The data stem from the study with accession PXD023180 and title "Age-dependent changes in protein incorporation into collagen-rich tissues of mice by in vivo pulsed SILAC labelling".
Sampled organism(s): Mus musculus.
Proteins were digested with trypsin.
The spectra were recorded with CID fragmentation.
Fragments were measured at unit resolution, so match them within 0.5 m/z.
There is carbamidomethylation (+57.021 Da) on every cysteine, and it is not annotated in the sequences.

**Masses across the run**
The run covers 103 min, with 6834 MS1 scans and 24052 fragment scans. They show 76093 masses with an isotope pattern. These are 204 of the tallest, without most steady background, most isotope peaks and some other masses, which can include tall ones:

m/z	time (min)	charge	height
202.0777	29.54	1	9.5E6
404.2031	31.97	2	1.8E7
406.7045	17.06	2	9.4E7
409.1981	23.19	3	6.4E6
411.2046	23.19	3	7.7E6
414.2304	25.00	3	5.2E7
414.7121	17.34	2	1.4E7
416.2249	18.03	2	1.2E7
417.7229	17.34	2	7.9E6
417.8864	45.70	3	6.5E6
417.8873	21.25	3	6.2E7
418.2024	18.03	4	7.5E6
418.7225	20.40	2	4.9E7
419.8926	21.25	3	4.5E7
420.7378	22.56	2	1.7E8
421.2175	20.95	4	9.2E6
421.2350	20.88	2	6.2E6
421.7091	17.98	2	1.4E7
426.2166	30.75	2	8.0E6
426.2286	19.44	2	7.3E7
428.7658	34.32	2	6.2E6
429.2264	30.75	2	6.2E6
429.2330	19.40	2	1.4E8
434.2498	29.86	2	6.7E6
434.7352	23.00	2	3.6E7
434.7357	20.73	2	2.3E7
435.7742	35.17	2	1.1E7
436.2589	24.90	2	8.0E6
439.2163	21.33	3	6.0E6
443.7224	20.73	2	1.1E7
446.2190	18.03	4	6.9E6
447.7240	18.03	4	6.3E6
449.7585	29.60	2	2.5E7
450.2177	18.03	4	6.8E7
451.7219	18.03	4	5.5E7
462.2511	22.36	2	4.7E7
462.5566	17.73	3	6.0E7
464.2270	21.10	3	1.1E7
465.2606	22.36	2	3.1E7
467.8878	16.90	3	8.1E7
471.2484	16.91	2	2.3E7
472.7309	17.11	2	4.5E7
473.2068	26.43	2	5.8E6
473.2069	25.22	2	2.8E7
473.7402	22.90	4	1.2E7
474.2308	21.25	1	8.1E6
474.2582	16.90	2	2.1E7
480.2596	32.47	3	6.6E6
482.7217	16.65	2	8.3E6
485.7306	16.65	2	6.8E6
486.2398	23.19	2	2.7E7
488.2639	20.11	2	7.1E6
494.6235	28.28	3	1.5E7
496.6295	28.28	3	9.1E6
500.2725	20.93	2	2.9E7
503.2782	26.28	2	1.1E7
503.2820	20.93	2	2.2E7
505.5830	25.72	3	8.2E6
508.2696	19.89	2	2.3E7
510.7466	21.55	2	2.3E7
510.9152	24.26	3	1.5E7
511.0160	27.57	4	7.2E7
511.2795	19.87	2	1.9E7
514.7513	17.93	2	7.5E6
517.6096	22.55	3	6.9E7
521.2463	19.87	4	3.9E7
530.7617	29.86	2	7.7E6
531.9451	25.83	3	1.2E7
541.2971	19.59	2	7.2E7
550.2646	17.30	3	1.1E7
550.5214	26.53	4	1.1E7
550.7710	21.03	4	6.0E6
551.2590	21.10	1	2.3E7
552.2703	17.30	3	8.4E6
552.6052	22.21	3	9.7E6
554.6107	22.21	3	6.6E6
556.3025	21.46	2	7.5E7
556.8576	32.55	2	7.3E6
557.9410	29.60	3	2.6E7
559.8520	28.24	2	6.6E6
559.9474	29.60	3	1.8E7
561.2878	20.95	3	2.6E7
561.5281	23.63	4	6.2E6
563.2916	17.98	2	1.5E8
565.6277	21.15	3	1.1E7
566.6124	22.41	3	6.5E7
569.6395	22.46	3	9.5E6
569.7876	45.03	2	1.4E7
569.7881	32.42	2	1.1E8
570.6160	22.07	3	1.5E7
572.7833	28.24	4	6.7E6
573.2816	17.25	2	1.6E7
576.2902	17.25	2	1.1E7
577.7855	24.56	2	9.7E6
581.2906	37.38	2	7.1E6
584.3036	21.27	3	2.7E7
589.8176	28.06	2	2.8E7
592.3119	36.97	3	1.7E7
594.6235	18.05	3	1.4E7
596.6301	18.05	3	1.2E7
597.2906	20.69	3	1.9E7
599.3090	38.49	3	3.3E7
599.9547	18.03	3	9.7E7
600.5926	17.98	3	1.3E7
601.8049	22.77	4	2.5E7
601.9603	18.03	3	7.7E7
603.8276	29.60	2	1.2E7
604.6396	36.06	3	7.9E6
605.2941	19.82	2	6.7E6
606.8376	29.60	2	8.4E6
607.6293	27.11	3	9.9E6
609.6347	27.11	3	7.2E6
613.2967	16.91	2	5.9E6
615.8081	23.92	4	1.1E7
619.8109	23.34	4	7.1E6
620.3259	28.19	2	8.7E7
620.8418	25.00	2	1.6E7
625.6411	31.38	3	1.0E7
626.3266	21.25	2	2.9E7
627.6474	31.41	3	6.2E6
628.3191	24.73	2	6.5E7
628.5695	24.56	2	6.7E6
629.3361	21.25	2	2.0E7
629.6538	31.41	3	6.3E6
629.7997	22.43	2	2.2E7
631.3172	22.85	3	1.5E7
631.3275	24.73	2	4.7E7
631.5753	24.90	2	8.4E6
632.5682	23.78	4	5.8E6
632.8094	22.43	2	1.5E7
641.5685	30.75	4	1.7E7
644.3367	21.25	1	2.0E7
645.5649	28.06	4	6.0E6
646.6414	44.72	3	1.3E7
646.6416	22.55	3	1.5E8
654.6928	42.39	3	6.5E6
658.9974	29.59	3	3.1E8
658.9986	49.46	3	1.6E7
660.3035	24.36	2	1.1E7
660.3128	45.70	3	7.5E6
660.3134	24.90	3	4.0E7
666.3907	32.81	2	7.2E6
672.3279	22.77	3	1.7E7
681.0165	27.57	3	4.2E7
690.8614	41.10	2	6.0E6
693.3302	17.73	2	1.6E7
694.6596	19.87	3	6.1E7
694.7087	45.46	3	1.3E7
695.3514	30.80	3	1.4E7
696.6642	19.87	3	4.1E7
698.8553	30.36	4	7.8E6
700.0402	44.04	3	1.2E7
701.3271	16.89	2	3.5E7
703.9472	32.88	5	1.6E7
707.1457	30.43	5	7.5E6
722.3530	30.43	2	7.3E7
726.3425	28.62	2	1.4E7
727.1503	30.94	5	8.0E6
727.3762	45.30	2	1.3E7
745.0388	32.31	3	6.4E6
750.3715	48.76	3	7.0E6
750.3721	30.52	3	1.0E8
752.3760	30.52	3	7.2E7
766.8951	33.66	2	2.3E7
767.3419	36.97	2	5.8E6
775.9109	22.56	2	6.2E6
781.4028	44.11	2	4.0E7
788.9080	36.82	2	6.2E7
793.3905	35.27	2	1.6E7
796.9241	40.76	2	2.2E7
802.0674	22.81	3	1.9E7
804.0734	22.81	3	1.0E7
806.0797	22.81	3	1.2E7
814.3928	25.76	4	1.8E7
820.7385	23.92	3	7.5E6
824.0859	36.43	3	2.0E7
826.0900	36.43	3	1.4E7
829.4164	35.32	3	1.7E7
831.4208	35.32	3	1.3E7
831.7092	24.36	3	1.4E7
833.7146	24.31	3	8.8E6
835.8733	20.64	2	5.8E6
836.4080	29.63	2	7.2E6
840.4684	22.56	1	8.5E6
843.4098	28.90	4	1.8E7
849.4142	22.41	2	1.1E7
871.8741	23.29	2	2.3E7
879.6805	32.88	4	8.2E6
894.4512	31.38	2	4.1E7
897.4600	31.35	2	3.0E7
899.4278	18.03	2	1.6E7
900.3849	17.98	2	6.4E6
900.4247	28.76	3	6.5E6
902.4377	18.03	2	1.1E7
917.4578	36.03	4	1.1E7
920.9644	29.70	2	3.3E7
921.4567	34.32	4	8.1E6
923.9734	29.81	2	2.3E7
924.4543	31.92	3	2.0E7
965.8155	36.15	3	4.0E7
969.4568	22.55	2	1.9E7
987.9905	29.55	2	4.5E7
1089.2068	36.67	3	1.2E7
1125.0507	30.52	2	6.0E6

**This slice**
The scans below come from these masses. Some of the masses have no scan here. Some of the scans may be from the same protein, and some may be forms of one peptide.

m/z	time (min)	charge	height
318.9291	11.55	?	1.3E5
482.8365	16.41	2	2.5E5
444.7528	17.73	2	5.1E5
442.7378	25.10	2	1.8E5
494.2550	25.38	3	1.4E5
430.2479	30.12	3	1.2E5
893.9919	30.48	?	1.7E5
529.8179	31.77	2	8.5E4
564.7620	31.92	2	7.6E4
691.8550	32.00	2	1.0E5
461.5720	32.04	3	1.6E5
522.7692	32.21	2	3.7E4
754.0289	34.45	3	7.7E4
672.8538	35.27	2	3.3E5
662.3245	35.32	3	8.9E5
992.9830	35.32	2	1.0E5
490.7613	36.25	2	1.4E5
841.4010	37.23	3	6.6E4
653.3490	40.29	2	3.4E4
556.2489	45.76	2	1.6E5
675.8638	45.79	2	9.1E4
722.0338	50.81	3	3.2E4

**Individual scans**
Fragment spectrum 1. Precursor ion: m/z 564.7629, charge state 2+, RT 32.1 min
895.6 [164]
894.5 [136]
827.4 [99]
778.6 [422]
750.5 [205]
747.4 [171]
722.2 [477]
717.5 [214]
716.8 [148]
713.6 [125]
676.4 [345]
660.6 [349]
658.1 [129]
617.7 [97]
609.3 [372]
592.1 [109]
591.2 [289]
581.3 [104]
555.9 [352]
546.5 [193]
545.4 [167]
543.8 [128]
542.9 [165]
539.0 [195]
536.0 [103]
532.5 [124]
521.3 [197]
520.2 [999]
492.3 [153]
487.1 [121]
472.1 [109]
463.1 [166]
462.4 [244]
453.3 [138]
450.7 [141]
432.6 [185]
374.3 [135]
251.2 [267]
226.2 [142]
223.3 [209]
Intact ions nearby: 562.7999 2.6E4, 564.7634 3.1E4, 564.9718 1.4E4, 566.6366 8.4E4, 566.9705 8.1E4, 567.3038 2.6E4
Matches:
- SM[Oxidation]FAGVPTM[Oxidation]R: toss-up, 60%
- SM[Oxidation]FAGVP[Oxidation]TMR: long shot, 30%
Same sequence; the site is what is uncertain.
Source protein: Surfeit locus protein 4 (Surf4, Q64310)
Fragment annotation for the first candidate: {"374.3": "y_7++", "453.3": "b_4", "492.3": "b_5-H2O", "520.2": "y_4", "521.3": "y_4 13C", "555.9": "precursor-H2O++", "591.2": "b_6-H2O", "592.1": "b_6-H2O 13C", "609.3": "b_6", "676.4": "y_6", "747.4": "y_7", "894.5": "y_8"}

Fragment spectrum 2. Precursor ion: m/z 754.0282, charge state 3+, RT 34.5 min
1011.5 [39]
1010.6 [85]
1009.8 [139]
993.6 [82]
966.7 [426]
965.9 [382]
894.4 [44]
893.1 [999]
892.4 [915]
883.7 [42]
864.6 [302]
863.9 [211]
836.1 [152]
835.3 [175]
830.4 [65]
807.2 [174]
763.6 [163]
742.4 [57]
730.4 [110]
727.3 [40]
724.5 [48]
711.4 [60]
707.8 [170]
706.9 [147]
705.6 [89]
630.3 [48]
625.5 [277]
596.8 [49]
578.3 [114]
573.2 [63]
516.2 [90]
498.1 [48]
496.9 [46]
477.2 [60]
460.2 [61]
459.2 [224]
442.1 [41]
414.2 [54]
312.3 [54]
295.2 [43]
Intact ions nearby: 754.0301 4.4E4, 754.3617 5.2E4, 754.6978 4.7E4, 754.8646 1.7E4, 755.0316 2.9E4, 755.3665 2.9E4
Matches:
- AGGGSFGGGSLYGGGGSRSISASSAR: very likely, 90%
Source protein: Keratin, type I cytoskeletal 15 (Krt15, Q61414) (or a close relative)
Fragment annotation: {"312.3": "b_5-H2O", "459.2": "b_6-H2O", "460.2": "b_6-H2O 13C", "477.2": "b_6", "516.2": "b_7-H2O", "573.2": "b_8-H2O", "578.3": "y_6", "596.8": "y_13++", "625.5": "y_14++", "630.3": "b_9-H2O", "706.9": "y_15++", "711.4": "y_24+++", "730.4": "y_25+++", "763.6": "y_16++", "807.2": "y_17++", "830.4": "b_11-H2O", "835.3": "y_18++", "863.9": "y_19++", "892.4": "y_20++", "965.9": "y_21++", "1009.8": "y_22++"}

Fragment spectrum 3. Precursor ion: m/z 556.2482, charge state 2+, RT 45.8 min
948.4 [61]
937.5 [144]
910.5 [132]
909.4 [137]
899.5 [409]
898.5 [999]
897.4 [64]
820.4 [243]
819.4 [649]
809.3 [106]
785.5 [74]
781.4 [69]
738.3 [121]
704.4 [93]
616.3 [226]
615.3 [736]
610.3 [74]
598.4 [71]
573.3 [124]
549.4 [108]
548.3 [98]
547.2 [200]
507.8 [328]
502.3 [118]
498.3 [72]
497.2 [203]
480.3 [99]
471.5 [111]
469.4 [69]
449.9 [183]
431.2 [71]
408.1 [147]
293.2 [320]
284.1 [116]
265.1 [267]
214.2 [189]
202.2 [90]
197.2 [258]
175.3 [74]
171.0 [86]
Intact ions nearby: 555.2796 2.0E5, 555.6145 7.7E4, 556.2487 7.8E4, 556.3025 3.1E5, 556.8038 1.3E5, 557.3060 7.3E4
Matches:
- YEDMAAFMK[Label:13C(6)]: near certain, 99%
Source protein: 14-3-3 protein sigma (Sfn, O70456)
Fragment annotation: {"265.1": "a_2", "284.1": "y_2", "293.2": "b_2", "408.1": "b_3", "431.2": "y_3", "502.3": "y_4", "547.2": "precursor-H2O++", "573.3": "y_5", "610.3": "b_5", "704.4": "y_6", "819.4": "y_7", "820.4": "y_7 13C", "948.4": "y_8"}

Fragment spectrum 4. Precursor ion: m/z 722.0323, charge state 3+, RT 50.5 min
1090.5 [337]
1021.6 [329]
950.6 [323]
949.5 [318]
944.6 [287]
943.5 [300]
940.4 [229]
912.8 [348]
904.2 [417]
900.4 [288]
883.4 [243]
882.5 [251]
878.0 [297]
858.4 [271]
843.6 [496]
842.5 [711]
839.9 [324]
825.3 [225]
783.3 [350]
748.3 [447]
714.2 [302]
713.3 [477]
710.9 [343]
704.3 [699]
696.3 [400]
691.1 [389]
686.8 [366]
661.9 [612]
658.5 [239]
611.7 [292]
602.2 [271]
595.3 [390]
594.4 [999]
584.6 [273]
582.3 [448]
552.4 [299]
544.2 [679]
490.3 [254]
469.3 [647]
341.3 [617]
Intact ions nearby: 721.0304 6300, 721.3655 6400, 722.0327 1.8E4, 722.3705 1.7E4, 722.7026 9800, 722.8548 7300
Matches:
- TEELNK[Label:13C(6)]EVASNTEMIQTSK[Label:13C(6)]: very likely, 90%
Source protein: Keratin, type I cytoskeletal 15 (Krt15, Q61414) (or a close relative)
Fragment annotation: {"341.3": "y_3", "469.3": "y_4", "582.3": "y_5", "611.7": "b_11++", "661.9": "b_12++", "842.5": "y_7", "843.6": "y_7 13C", "912.8": "b_16++", "943.5": "y_8", "949.5": "b_8"}

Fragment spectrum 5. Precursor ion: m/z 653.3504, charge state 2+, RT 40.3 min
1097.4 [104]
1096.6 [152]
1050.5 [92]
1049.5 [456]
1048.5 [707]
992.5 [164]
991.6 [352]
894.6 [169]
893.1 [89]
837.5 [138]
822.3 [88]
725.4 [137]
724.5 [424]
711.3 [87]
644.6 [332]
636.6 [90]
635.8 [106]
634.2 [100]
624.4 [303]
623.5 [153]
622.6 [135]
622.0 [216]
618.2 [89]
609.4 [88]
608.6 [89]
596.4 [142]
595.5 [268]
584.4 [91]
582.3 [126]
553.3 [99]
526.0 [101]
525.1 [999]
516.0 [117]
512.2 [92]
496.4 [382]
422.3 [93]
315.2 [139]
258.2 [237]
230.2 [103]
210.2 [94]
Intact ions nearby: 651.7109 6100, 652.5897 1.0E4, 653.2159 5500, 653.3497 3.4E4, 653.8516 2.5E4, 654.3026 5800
Matches:
- AWGPGLETGQVGK[Label:13C(6)]: near certain, 99%
Source protein: Filamin-C (Flnc, Q8VHX6)
Fragment annotation: {"210.2": "y_2", "230.2": "a_2", "258.2": "b_2", "315.2": "b_3", "496.4": "y_10++", "525.1": "y_11++", "582.3": "b_6", "595.5": "y_6", "644.6": "precursor-H2O++", "711.3": "b_7", "724.5": "y_7", "725.4": "y_7 13C", "837.5": "y_8", "894.6": "y_9", "991.6": "y_10", "992.5": "y_10 13C", "1048.5": "y_11", "1049.5": "y_11 13C", "1096.6": "b_11", "1097.4": "b_11 13C"}

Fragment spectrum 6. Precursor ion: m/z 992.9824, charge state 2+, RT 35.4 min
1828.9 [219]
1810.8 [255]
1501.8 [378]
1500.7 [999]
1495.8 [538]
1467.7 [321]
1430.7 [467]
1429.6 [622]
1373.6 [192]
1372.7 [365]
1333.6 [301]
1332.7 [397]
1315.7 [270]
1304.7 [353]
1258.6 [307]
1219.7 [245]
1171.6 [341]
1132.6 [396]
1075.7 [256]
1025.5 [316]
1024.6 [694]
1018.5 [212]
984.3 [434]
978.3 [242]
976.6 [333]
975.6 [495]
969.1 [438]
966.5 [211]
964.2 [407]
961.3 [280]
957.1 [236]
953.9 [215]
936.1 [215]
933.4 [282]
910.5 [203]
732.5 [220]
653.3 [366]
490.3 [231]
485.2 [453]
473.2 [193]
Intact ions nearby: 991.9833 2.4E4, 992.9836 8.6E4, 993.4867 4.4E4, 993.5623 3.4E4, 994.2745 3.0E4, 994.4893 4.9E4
Matches:
- GASLRAGGGSFGGGSLYGGGGSR: near certain, 99%
Source protein: Keratin, type I cytoskeletal 15 (Krt15, Q61414) (or a close relative)
Fragment annotation: {"473.2": "y_6-NH3", "485.2": "b_5", "490.3": "y_6", "653.3": "y_7", "910.5": "y_10", "933.4": "a_11", "961.3": "b_11", "984.3": "precursor-H2O++", "1018.5": "b_12", "1024.6": "y_12", "1025.5": "y_12 13C", "1075.7": "b_13", "1132.6": "b_14", "1171.6": "y_13", "1219.7": "b_15", "1258.6": "y_14", "1315.7": "y_15 or b_16-NH3", "1332.7": "b_16", "1333.6": "b_16 13C", "1372.7": "y_16", "1373.6": "y_16 13C", "1429.6": "y_17", "1430.7": "y_17 13C", "1495.8": "b_17", "1500.7": "y_18", "1501.8": "y_18 13C", "1810.8": "b_22"}

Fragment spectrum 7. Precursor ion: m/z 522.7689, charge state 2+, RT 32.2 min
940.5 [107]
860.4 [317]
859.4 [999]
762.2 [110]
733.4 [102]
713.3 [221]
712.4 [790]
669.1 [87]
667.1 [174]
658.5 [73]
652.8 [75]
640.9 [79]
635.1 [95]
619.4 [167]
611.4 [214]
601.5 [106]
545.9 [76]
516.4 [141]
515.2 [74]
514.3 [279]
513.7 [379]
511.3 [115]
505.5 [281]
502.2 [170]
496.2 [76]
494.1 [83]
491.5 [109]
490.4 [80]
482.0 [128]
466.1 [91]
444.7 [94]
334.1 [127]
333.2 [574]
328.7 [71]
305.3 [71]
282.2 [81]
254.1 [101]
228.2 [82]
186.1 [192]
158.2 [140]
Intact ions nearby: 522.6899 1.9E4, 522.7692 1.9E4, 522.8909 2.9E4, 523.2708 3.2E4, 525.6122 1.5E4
Matches:
- NAFTEEVTK[Label:13C(6)]: near certain, 99%
Source protein: Dehydrogenase/reductase SDR family member 7 (Dhrs7, Q9CXR1)
Fragment annotation: {"158.2": "a_2", "186.1": "b_2", "254.1": "y_2", "305.3": "a_3", "333.2": "b_3", "513.7": "precursor-H2O++", "611.4": "y_5", "712.4": "y_6", "713.3": "y_6 13C", "859.4": "y_7", "860.4": "y_7 13C"}

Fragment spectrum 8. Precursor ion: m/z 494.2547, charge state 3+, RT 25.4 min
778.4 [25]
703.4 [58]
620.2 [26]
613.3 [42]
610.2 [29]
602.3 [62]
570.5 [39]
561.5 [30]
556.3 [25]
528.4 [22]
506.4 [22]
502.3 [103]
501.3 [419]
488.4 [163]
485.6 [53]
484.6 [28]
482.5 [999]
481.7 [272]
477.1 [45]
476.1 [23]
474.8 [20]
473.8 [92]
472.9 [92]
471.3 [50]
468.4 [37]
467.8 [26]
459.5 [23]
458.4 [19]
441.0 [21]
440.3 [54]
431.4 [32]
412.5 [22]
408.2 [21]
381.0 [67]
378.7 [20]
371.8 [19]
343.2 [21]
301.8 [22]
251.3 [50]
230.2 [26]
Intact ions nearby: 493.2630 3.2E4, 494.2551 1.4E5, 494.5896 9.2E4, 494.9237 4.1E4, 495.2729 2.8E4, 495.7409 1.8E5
Matches:
- RGFSTASATTPTAGR: very likely, 90%
Source protein: Keratin, type II cytoskeletal 75 (Krt75, Q8BGZ7) (or a close relative)
Fragment annotation: {"440.3": "b_9++", "481.7": "b_10-H2O++", "488.4": "precursor-H2O+++", "501.3": "y_5", "502.3": "y_5 13C", "620.2": "b_6", "703.4": "y_7", "778.4": "b_8"}

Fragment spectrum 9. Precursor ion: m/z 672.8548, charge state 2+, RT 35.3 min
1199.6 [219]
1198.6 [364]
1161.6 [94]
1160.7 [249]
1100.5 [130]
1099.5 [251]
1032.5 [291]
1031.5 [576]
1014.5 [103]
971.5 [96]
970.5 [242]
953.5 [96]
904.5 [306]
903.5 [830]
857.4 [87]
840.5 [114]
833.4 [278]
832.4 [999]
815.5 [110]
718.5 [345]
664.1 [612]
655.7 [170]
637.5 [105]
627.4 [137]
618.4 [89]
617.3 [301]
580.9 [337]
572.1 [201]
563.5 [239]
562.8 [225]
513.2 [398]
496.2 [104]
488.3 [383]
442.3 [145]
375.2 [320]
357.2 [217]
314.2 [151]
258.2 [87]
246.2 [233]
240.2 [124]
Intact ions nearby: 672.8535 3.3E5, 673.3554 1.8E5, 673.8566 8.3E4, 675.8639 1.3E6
Matches:
- ALEQANTELEVK: near certain, 99%
Source protein: Keratin, type I cytoskeletal 15 (Krt15, Q61414) (or a close relative)
Fragment annotation: {"246.2": "y_2", "314.2": "b_3", "357.2": "y_3-H2O", "375.2": "y_3", "442.3": "b_4", "488.3": "y_4", "496.2": "b_5-NH3", "513.2": "b_5", "580.9": "y_10++", "617.3": "y_5", "618.4": "y_5 13C", "627.4": "b_6", "637.5": "y_11++", "664.1": "precursor-H2O++", "718.5": "y_6", "815.5": "y_7-NH3", "832.4": "y_7", "833.4": "y_7 13C", "840.5": "b_8-NH3", "857.4": "b_8", "903.5": "y_8", "904.5": "y_8 13C", "953.5": "b_9-NH3", "970.5": "b_9", "971.5": "b_9 13C", "1014.5": "y_9-NH3", "1031.5": "y_9", "1032.5": "y_9 13C", "1099.5": "b_10", "1100.5": "b_10 13C", "1160.7": "y_10", "1161.6": "y_10 13C", "1198.6": "b_11", "1199.6": "b_11 13C"}

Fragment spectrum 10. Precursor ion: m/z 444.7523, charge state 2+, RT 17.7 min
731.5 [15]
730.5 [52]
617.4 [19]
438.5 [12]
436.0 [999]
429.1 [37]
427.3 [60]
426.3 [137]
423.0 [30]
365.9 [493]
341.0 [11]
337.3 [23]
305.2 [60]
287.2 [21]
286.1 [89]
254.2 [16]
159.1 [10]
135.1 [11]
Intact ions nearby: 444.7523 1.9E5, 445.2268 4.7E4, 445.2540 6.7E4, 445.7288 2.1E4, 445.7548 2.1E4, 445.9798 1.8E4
Matches: unknown

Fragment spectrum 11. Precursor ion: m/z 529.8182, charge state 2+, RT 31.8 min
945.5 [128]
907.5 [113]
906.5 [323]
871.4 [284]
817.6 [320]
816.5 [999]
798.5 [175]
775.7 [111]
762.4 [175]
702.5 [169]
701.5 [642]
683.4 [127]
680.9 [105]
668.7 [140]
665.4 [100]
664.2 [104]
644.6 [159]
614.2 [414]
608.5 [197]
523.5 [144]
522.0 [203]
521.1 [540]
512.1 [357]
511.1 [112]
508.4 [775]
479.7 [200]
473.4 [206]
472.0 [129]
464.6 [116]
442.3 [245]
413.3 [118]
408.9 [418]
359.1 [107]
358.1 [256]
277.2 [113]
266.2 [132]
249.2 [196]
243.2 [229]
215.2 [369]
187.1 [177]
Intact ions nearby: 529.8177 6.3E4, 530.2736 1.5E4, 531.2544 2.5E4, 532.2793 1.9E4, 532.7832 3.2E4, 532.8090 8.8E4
Matches:
- LEDGPK[Label:13C(6)]FLK[Label:13C(6)]: near certain, 99%
Source protein: Elongation factor 1-alpha 1 (Eef1a1, P10126)
Fragment annotation: {"215.2": "a_2", "243.2": "b_2", "249.2": "y_2-NH3", "266.2": "y_2", "358.1": "b_3", "408.9": "y_7++", "413.3": "y_3", "473.4": "y_8++", "512.1": "b_5", "521.1": "precursor-H2O++", "644.6": "y_5", "701.5": "y_6", "702.5": "y_6 13C", "798.5": "y_7-H2O", "816.5": "y_7", "817.6": "y_7 13C", "906.5": "b_8", "907.5": "b_8 13C", "945.5": "y_8"}

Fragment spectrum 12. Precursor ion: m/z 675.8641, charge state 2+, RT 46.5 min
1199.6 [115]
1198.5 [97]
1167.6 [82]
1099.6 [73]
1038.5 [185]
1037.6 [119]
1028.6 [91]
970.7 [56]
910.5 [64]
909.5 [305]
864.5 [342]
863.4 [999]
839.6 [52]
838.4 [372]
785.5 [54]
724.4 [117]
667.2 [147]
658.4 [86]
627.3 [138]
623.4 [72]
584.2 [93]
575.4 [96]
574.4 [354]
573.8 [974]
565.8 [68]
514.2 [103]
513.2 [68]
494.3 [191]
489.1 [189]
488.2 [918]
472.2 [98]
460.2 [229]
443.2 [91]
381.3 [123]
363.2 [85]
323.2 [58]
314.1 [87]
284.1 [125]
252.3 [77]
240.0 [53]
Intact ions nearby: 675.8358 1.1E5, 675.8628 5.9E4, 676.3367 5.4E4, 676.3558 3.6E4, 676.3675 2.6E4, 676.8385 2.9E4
Relative to scan 9, the neutral mass is about 6.02 Da heavier. Recurring here: scan 9's b_3, b_5, b_6, b_10 and b_11. Moved by the same mass: that scan's y_2 to 252.3, y_3 to 381.3, y_4 to 494.3, y_5 to 623.4, y_6 to 724.4.
Matches:
- ALEQANTELEVK[Label:13C(6)]: near certain, 99%
Source protein: Keratin, type I cytoskeletal 15 (Krt15, Q61414) (or a close relative)
Fragment annotation: {"252.3": "y_2", "314.1": "b_3", "363.2": "y_3-H2O or y_6++", "381.3": "y_3", "494.3": "y_4", "513.2": "b_5", "623.4": "y_5", "627.3": "b_6", "724.4": "y_6", "838.4": "y_7", "839.6": "y_7 13C", "909.5": "y_8", "910.5": "y_8 13C", "1037.6": "y_9", "1099.6": "b_10", "1198.5": "b_11"}

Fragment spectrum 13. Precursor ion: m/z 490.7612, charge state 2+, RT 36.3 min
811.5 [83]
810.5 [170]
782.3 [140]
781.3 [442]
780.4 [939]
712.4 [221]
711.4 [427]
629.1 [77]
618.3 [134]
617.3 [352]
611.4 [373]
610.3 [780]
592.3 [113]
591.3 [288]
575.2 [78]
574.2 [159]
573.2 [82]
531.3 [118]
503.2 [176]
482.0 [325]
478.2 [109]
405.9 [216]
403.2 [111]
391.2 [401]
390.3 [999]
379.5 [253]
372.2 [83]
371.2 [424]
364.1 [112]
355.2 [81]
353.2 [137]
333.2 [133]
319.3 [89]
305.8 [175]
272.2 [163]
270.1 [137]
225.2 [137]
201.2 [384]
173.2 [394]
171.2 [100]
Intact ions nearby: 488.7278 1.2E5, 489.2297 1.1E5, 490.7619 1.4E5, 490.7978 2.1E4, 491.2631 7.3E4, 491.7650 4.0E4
Matches:
- SLYNLGGTR: near certain, 99%
Source protein: Keratin, type II cytoskeletal 75 (Krt75, Q8BGZ7) (or a close relative)
Fragment annotation: {"173.2": "a_2", "201.2": "b_2", "333.2": "y_3", "364.1": "b_3", "390.3": "y_4", "478.2": "b_4", "482.0": "precursor-H2O++", "503.2": "y_5", "591.3": "b_5", "592.3": "b_5 13C", "617.3": "y_6", "618.3": "y_6 13C", "780.4": "y_7", "781.3": "y_7 13C"}

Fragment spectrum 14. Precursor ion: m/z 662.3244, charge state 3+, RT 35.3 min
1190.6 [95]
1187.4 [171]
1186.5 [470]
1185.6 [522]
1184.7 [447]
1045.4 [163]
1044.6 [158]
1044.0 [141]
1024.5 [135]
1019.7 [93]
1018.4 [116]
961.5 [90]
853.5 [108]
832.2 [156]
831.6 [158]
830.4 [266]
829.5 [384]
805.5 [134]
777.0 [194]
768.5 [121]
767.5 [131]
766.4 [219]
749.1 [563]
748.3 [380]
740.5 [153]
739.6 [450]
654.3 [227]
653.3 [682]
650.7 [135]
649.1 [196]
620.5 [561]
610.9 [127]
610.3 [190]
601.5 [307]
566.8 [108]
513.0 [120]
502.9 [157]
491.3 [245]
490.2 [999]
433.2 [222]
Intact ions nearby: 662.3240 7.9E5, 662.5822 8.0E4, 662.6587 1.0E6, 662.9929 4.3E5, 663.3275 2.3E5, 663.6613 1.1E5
The same neutral mass as scan 6, at another charge and at about the same time. The peaks in common include scan 6's b_11, b_12, y_6, y_7 and y_12.
Matches:
- GASLRAGGGSFGGGSLYGGGGSR: very likely, 90%
Source protein: Keratin, type I cytoskeletal 15 (Krt15, Q61414) (or a close relative)
Fragment annotation: {"433.2": "y_5", "490.2": "y_6", "491.3": "y_6 13C", "513.0": "y_12++", "566.8": "b_14++", "601.5": "b_15-H2O++", "610.3": "b_15++", "653.3": "y_7", "654.3": "y_7 13C", "739.6": "b_17-H2O++", "748.3": "b_17++", "766.4": "y_8", "767.5": "y_8 13C", "777.0": "b_18++", "805.5": "b_19++", "853.5": "y_9", "961.5": "b_11", "1018.4": "b_12", "1024.5": "y_12"}

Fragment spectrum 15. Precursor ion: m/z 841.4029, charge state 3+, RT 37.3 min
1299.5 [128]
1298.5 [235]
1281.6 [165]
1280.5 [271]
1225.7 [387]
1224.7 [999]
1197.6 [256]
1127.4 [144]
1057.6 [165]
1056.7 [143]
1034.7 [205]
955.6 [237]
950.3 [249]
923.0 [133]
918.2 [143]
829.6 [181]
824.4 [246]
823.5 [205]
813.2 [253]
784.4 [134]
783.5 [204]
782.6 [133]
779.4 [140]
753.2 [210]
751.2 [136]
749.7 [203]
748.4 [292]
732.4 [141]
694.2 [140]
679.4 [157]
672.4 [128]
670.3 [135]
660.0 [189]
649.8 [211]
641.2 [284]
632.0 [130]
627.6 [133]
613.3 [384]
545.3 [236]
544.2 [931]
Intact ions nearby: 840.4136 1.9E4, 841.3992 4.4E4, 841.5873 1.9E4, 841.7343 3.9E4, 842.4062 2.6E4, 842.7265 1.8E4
Matches:
- DNGDGTHTVHYTPATDGPYTVAVK[Label:13C(6)]: very likely, 90%
Source protein: Filamin-C (Flnc, Q8VHX6)
Fragment annotation: {"613.3": "y_12++ or b_18+++", "649.8": "b_12++", "679.4": "b_7-H2O", "783.5": "y_7", "823.5": "y_8-NH3", "955.6": "y_9", "1034.7": "b_10", "1056.7": "y_10", "1197.6": "b_11", "1224.7": "y_12", "1225.7": "y_12 13C", "1298.5": "b_12", "1299.5": "b_12 13C"}

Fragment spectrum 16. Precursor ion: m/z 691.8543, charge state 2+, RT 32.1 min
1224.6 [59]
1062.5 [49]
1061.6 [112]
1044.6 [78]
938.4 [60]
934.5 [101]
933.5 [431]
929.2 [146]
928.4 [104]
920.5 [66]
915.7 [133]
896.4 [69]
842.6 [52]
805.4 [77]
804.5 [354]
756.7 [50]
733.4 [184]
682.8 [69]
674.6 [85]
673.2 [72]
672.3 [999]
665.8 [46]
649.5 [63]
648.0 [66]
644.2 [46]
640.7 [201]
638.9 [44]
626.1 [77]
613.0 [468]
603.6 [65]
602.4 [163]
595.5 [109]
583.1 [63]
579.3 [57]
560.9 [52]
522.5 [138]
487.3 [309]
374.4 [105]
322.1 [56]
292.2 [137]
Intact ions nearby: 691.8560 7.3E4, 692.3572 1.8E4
Matches:
- SAYQEAMDISK[Label:13C(6)]K[Label:13C(6)]: near certain, 99%
Source protein: 14-3-3 protein sigma (Sfn, O70456)
Fragment annotation: {"322.1": "b_3", "374.4": "y_3", "487.3": "y_4", "522.5": "y_9-H2O++", "579.3": "b_5", "602.4": "y_5", "613.0": "y_10++", "682.8": "precursor-H2O++", "733.4": "y_6", "804.5": "y_7", "805.4": "y_7 13C", "896.4": "b_8", "933.5": "y_8", "934.5": "y_8 13C", "1044.6": "y_9-NH3", "1061.6": "y_9", "1062.5": "y_9 13C", "1224.6": "y_10"}

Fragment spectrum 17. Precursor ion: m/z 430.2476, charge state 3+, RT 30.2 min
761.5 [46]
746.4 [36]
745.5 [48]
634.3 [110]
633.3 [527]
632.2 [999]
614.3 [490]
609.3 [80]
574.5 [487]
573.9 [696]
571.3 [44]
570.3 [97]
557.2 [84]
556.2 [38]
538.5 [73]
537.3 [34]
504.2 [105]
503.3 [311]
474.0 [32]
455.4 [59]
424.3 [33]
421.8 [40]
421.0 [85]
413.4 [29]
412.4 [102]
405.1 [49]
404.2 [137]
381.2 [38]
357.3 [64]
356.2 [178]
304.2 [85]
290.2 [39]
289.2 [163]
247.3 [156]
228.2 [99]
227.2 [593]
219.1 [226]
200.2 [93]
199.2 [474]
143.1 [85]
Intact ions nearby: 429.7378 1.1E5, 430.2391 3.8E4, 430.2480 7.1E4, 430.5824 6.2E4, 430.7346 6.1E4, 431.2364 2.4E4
Matches:
- AAAENEFVGLK[Label:13C(6)]K[Label:13C(6)]: toss-up, 50%
- none of these: toss-up, 50%
Source protein: Keratin, type II cytoskeletal 75 (Krt75, Q8BGZ7) (or a close relative), if the peptide is right
Fragment annotation: {"143.1": "b_2", "424.3": "precursor-H2O+++", "474.0": "y_8++", "573.9": "y_10++", "609.3": "y_11++"}

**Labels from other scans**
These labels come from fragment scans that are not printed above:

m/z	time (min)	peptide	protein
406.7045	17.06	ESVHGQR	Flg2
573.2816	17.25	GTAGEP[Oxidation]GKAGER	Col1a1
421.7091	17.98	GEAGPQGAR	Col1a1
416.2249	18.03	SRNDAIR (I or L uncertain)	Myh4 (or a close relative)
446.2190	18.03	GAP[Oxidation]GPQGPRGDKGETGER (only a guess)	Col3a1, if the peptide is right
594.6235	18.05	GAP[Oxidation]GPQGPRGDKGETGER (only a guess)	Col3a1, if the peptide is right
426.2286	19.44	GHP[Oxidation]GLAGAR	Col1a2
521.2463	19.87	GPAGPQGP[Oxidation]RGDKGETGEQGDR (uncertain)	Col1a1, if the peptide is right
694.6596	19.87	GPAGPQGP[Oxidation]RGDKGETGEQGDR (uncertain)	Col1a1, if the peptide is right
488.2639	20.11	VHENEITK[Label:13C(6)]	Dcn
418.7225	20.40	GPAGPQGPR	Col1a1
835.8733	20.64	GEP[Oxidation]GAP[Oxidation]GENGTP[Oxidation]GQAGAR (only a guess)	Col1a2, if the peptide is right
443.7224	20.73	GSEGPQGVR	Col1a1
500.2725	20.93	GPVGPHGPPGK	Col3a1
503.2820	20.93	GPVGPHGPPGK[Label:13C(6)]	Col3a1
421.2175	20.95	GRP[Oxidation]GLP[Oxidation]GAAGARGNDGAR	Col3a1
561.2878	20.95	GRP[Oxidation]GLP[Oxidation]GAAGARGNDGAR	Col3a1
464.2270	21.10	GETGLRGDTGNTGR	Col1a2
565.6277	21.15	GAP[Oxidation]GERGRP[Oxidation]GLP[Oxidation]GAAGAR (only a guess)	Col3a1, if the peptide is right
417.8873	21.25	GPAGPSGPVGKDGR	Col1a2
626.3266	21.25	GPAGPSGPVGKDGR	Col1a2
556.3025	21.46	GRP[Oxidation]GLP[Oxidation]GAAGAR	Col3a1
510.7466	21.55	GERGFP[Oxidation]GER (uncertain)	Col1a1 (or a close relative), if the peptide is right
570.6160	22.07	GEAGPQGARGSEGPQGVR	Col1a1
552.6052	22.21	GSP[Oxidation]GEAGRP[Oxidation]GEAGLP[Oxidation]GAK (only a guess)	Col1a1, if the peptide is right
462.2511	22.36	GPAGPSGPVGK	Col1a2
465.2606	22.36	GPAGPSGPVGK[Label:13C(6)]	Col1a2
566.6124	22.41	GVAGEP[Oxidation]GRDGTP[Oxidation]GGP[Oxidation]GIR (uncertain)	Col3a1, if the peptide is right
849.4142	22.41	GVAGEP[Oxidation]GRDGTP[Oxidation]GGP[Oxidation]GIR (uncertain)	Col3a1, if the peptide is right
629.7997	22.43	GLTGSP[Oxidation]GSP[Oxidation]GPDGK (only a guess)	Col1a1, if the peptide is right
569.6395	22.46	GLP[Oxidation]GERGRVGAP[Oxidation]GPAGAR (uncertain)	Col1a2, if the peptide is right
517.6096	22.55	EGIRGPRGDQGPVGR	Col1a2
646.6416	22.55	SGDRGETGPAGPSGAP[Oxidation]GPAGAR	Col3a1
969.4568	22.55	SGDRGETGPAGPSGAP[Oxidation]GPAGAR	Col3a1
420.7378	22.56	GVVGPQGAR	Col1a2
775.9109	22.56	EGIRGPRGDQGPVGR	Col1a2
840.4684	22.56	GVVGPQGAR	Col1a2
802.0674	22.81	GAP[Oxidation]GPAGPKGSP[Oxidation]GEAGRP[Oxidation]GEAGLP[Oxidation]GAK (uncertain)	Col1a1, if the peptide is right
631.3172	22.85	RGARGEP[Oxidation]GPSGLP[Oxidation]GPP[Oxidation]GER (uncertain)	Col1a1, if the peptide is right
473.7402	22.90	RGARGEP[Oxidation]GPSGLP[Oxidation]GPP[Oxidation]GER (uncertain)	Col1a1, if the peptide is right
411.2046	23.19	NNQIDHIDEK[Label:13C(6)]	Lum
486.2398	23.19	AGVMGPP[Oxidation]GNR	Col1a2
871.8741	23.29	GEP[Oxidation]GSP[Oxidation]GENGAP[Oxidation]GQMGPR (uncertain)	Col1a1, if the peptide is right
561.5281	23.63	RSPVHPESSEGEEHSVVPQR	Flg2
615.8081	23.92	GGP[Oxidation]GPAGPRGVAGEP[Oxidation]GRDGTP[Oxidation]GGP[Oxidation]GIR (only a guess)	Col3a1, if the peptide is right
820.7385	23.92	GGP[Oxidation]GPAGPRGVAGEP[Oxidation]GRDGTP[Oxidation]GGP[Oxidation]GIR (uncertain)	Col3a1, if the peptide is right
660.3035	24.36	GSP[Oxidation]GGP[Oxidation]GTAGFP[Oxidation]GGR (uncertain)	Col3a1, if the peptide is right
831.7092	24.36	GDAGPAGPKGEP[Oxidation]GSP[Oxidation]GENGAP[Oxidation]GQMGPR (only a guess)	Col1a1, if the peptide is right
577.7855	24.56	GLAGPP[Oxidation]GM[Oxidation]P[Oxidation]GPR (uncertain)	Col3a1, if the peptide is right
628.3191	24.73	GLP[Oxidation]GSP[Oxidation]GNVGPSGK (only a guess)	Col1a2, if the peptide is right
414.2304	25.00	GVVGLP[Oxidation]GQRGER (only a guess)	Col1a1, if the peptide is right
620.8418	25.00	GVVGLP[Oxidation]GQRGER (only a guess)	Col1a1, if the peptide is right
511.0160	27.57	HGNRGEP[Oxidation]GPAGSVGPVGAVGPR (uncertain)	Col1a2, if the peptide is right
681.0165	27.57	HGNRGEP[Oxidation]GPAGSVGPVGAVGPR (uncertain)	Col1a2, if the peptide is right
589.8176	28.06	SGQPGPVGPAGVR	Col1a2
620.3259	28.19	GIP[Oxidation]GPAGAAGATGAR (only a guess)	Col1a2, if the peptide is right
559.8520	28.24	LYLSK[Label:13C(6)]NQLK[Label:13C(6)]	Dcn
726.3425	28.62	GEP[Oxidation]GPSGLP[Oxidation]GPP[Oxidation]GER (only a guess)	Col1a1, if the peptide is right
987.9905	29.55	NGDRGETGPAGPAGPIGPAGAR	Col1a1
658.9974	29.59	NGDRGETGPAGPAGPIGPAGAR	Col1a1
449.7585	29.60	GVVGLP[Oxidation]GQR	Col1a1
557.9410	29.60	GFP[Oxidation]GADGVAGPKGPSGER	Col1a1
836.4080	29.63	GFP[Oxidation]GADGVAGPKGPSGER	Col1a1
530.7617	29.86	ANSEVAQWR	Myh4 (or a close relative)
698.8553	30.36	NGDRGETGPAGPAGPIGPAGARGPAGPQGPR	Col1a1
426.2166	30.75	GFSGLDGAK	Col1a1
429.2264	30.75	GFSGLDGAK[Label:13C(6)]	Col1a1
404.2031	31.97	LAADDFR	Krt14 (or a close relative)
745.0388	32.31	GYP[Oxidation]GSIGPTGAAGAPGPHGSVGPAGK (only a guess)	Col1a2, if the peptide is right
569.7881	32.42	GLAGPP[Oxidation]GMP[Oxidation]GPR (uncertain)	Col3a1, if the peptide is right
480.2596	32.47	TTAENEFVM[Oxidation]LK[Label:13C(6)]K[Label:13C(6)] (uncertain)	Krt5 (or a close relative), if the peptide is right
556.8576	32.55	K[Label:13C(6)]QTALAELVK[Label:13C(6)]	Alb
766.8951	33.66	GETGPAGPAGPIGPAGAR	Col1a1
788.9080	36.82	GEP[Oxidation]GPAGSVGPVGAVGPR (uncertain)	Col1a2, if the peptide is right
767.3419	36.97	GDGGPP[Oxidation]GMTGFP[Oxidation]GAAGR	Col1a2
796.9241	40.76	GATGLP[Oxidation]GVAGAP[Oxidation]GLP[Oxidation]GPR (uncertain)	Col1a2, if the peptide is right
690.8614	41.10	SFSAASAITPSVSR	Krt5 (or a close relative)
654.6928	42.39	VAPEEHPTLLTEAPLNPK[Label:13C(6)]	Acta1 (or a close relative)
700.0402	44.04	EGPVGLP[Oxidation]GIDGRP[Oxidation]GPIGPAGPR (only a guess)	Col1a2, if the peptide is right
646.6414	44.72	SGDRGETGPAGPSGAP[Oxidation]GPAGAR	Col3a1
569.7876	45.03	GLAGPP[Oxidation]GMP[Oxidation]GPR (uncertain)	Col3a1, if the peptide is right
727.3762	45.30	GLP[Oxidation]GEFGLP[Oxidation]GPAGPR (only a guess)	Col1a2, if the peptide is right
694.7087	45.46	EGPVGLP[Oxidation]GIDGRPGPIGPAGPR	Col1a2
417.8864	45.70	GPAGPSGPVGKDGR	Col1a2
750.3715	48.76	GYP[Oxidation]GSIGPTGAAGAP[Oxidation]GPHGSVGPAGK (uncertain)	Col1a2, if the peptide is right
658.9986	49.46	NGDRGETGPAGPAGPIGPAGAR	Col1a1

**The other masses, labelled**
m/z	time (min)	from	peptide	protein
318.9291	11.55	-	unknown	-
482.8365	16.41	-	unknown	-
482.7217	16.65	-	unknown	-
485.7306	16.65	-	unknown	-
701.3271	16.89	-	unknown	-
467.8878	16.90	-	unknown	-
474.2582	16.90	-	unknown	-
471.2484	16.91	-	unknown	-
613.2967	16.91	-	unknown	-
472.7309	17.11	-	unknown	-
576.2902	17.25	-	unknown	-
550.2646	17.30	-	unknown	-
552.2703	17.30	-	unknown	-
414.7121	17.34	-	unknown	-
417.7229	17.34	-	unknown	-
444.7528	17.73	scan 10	unknown	-
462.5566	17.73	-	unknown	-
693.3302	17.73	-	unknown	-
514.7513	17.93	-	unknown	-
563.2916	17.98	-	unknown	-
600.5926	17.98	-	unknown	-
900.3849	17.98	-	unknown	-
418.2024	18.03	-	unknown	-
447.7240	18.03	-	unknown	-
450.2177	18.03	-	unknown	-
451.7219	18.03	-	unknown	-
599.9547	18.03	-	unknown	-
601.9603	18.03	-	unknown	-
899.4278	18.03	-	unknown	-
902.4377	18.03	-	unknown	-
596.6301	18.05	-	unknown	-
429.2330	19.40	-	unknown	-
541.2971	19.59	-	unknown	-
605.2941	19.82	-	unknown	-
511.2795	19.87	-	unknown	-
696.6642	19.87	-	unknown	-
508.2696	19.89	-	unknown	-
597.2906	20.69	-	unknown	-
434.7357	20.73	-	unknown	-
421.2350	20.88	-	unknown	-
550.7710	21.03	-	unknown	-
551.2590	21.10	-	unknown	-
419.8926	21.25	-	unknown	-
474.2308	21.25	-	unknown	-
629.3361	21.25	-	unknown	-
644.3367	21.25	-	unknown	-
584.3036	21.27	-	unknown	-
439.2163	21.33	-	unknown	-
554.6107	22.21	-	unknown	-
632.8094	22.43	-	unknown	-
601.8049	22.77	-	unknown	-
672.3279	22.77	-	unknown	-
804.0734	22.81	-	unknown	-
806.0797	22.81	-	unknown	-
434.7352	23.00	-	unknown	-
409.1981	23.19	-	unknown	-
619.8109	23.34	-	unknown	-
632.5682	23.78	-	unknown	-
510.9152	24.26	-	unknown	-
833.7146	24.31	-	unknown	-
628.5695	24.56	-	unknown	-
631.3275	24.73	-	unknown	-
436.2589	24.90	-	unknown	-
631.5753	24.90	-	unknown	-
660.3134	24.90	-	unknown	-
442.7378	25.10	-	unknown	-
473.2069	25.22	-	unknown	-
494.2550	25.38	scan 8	RGFSTASATTPTAGR	Krt75 (or a close relative)
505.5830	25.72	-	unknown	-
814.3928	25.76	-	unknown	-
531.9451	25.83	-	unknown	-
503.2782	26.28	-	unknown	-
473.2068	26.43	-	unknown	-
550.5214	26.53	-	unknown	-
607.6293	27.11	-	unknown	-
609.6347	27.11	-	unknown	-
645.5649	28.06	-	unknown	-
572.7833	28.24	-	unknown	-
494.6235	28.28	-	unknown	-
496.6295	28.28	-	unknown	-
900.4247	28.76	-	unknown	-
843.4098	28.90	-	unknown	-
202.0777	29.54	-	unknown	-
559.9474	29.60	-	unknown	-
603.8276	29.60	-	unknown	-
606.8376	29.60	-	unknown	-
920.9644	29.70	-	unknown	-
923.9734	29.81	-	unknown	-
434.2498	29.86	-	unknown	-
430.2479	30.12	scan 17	AAAENEFVGLK[Label:13C(6)]K[Label:13C(6)] (only a guess)	Krt75 (or a close relative), if the peptide is right
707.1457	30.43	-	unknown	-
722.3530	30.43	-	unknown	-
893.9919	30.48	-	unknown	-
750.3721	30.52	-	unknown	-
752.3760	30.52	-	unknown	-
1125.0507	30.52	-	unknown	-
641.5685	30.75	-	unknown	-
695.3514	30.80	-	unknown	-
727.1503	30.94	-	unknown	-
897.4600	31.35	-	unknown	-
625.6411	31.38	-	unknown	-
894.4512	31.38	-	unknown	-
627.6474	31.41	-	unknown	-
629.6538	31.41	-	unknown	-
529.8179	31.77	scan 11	LEDGPK[Label:13C(6)]FLK[Label:13C(6)]	Eef1a1
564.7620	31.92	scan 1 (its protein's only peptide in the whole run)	SM[Oxidation]FAGVPTM[Oxidation]R (site uncertain)	Surf4 (rests on one peptide)
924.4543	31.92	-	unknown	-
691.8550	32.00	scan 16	SAYQEAMDISK[Label:13C(6)]K[Label:13C(6)]	Sfn
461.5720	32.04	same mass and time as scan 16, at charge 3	SAYQEAMDISK[Label:13C(6)]K[Label:13C(6)]	Sfn
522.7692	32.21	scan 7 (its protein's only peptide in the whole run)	NAFTEEVTK[Label:13C(6)]	Dhrs7 (rests on one peptide)
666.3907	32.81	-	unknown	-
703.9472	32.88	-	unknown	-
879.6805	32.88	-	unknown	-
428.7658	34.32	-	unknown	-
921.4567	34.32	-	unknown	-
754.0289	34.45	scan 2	AGGGSFGGGSLYGGGGSRSISASSAR	Krt15 (or a close relative)
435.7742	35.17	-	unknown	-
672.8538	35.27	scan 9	ALEQANTELEVK	Krt15 (or a close relative)
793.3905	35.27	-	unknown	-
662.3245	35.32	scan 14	GASLRAGGGSFGGGSLYGGGGSR	Krt15 (or a close relative)
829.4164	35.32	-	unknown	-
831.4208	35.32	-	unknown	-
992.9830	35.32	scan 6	GASLRAGGGSFGGGSLYGGGGSR	Krt15 (or a close relative)
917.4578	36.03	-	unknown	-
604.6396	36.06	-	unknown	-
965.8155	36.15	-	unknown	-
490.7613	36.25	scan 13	SLYNLGGTR	Krt75 (or a close relative)
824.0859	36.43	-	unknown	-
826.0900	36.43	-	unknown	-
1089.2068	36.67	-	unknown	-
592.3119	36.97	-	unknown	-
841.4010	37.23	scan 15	DNGDGTHTVHYTPATDGPYTVAVK[Label:13C(6)]	Flnc
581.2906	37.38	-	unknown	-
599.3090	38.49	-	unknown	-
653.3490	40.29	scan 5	AWGPGLETGQVGK[Label:13C(6)]	Flnc
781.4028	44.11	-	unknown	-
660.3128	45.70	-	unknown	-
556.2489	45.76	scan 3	YEDMAAFMK[Label:13C(6)]	Sfn
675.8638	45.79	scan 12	ALEQANTELEVK[Label:13C(6)]	Krt15 (or a close relative)
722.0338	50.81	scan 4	TEELNK[Label:13C(6)]EVASNTEMIQTSK[Label:13C(6)]	Krt15 (or a close relative)

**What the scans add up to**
- Scans 2, 4, 6, 9, 12 and 14: 4 peptides of Keratin, type I cytoskeletal 15 (Krt15, Q61414). These scans cover residues 19-49, 118-129 and 294-312 of its 452 residues.
- Scans 3 and 16: 2 peptides of 14-3-3 protein sigma (Sfn, O70456). These scans cover residues 19-27 and 149-160 of its 248 residues.
- Scans 5 and 15: 2 peptides of Filamin-C (Flnc, Q8VHX6). These scans cover residues 577-589 and 1496-1519 of its 2726 residues.
- Scans 8 and 13: 2 peptides of Keratin, type II cytoskeletal 75 (Krt75, Q8BGZ7). These scans cover residues 15-29 and 61-69 of its 551 residues. Scan 17 may belong here too.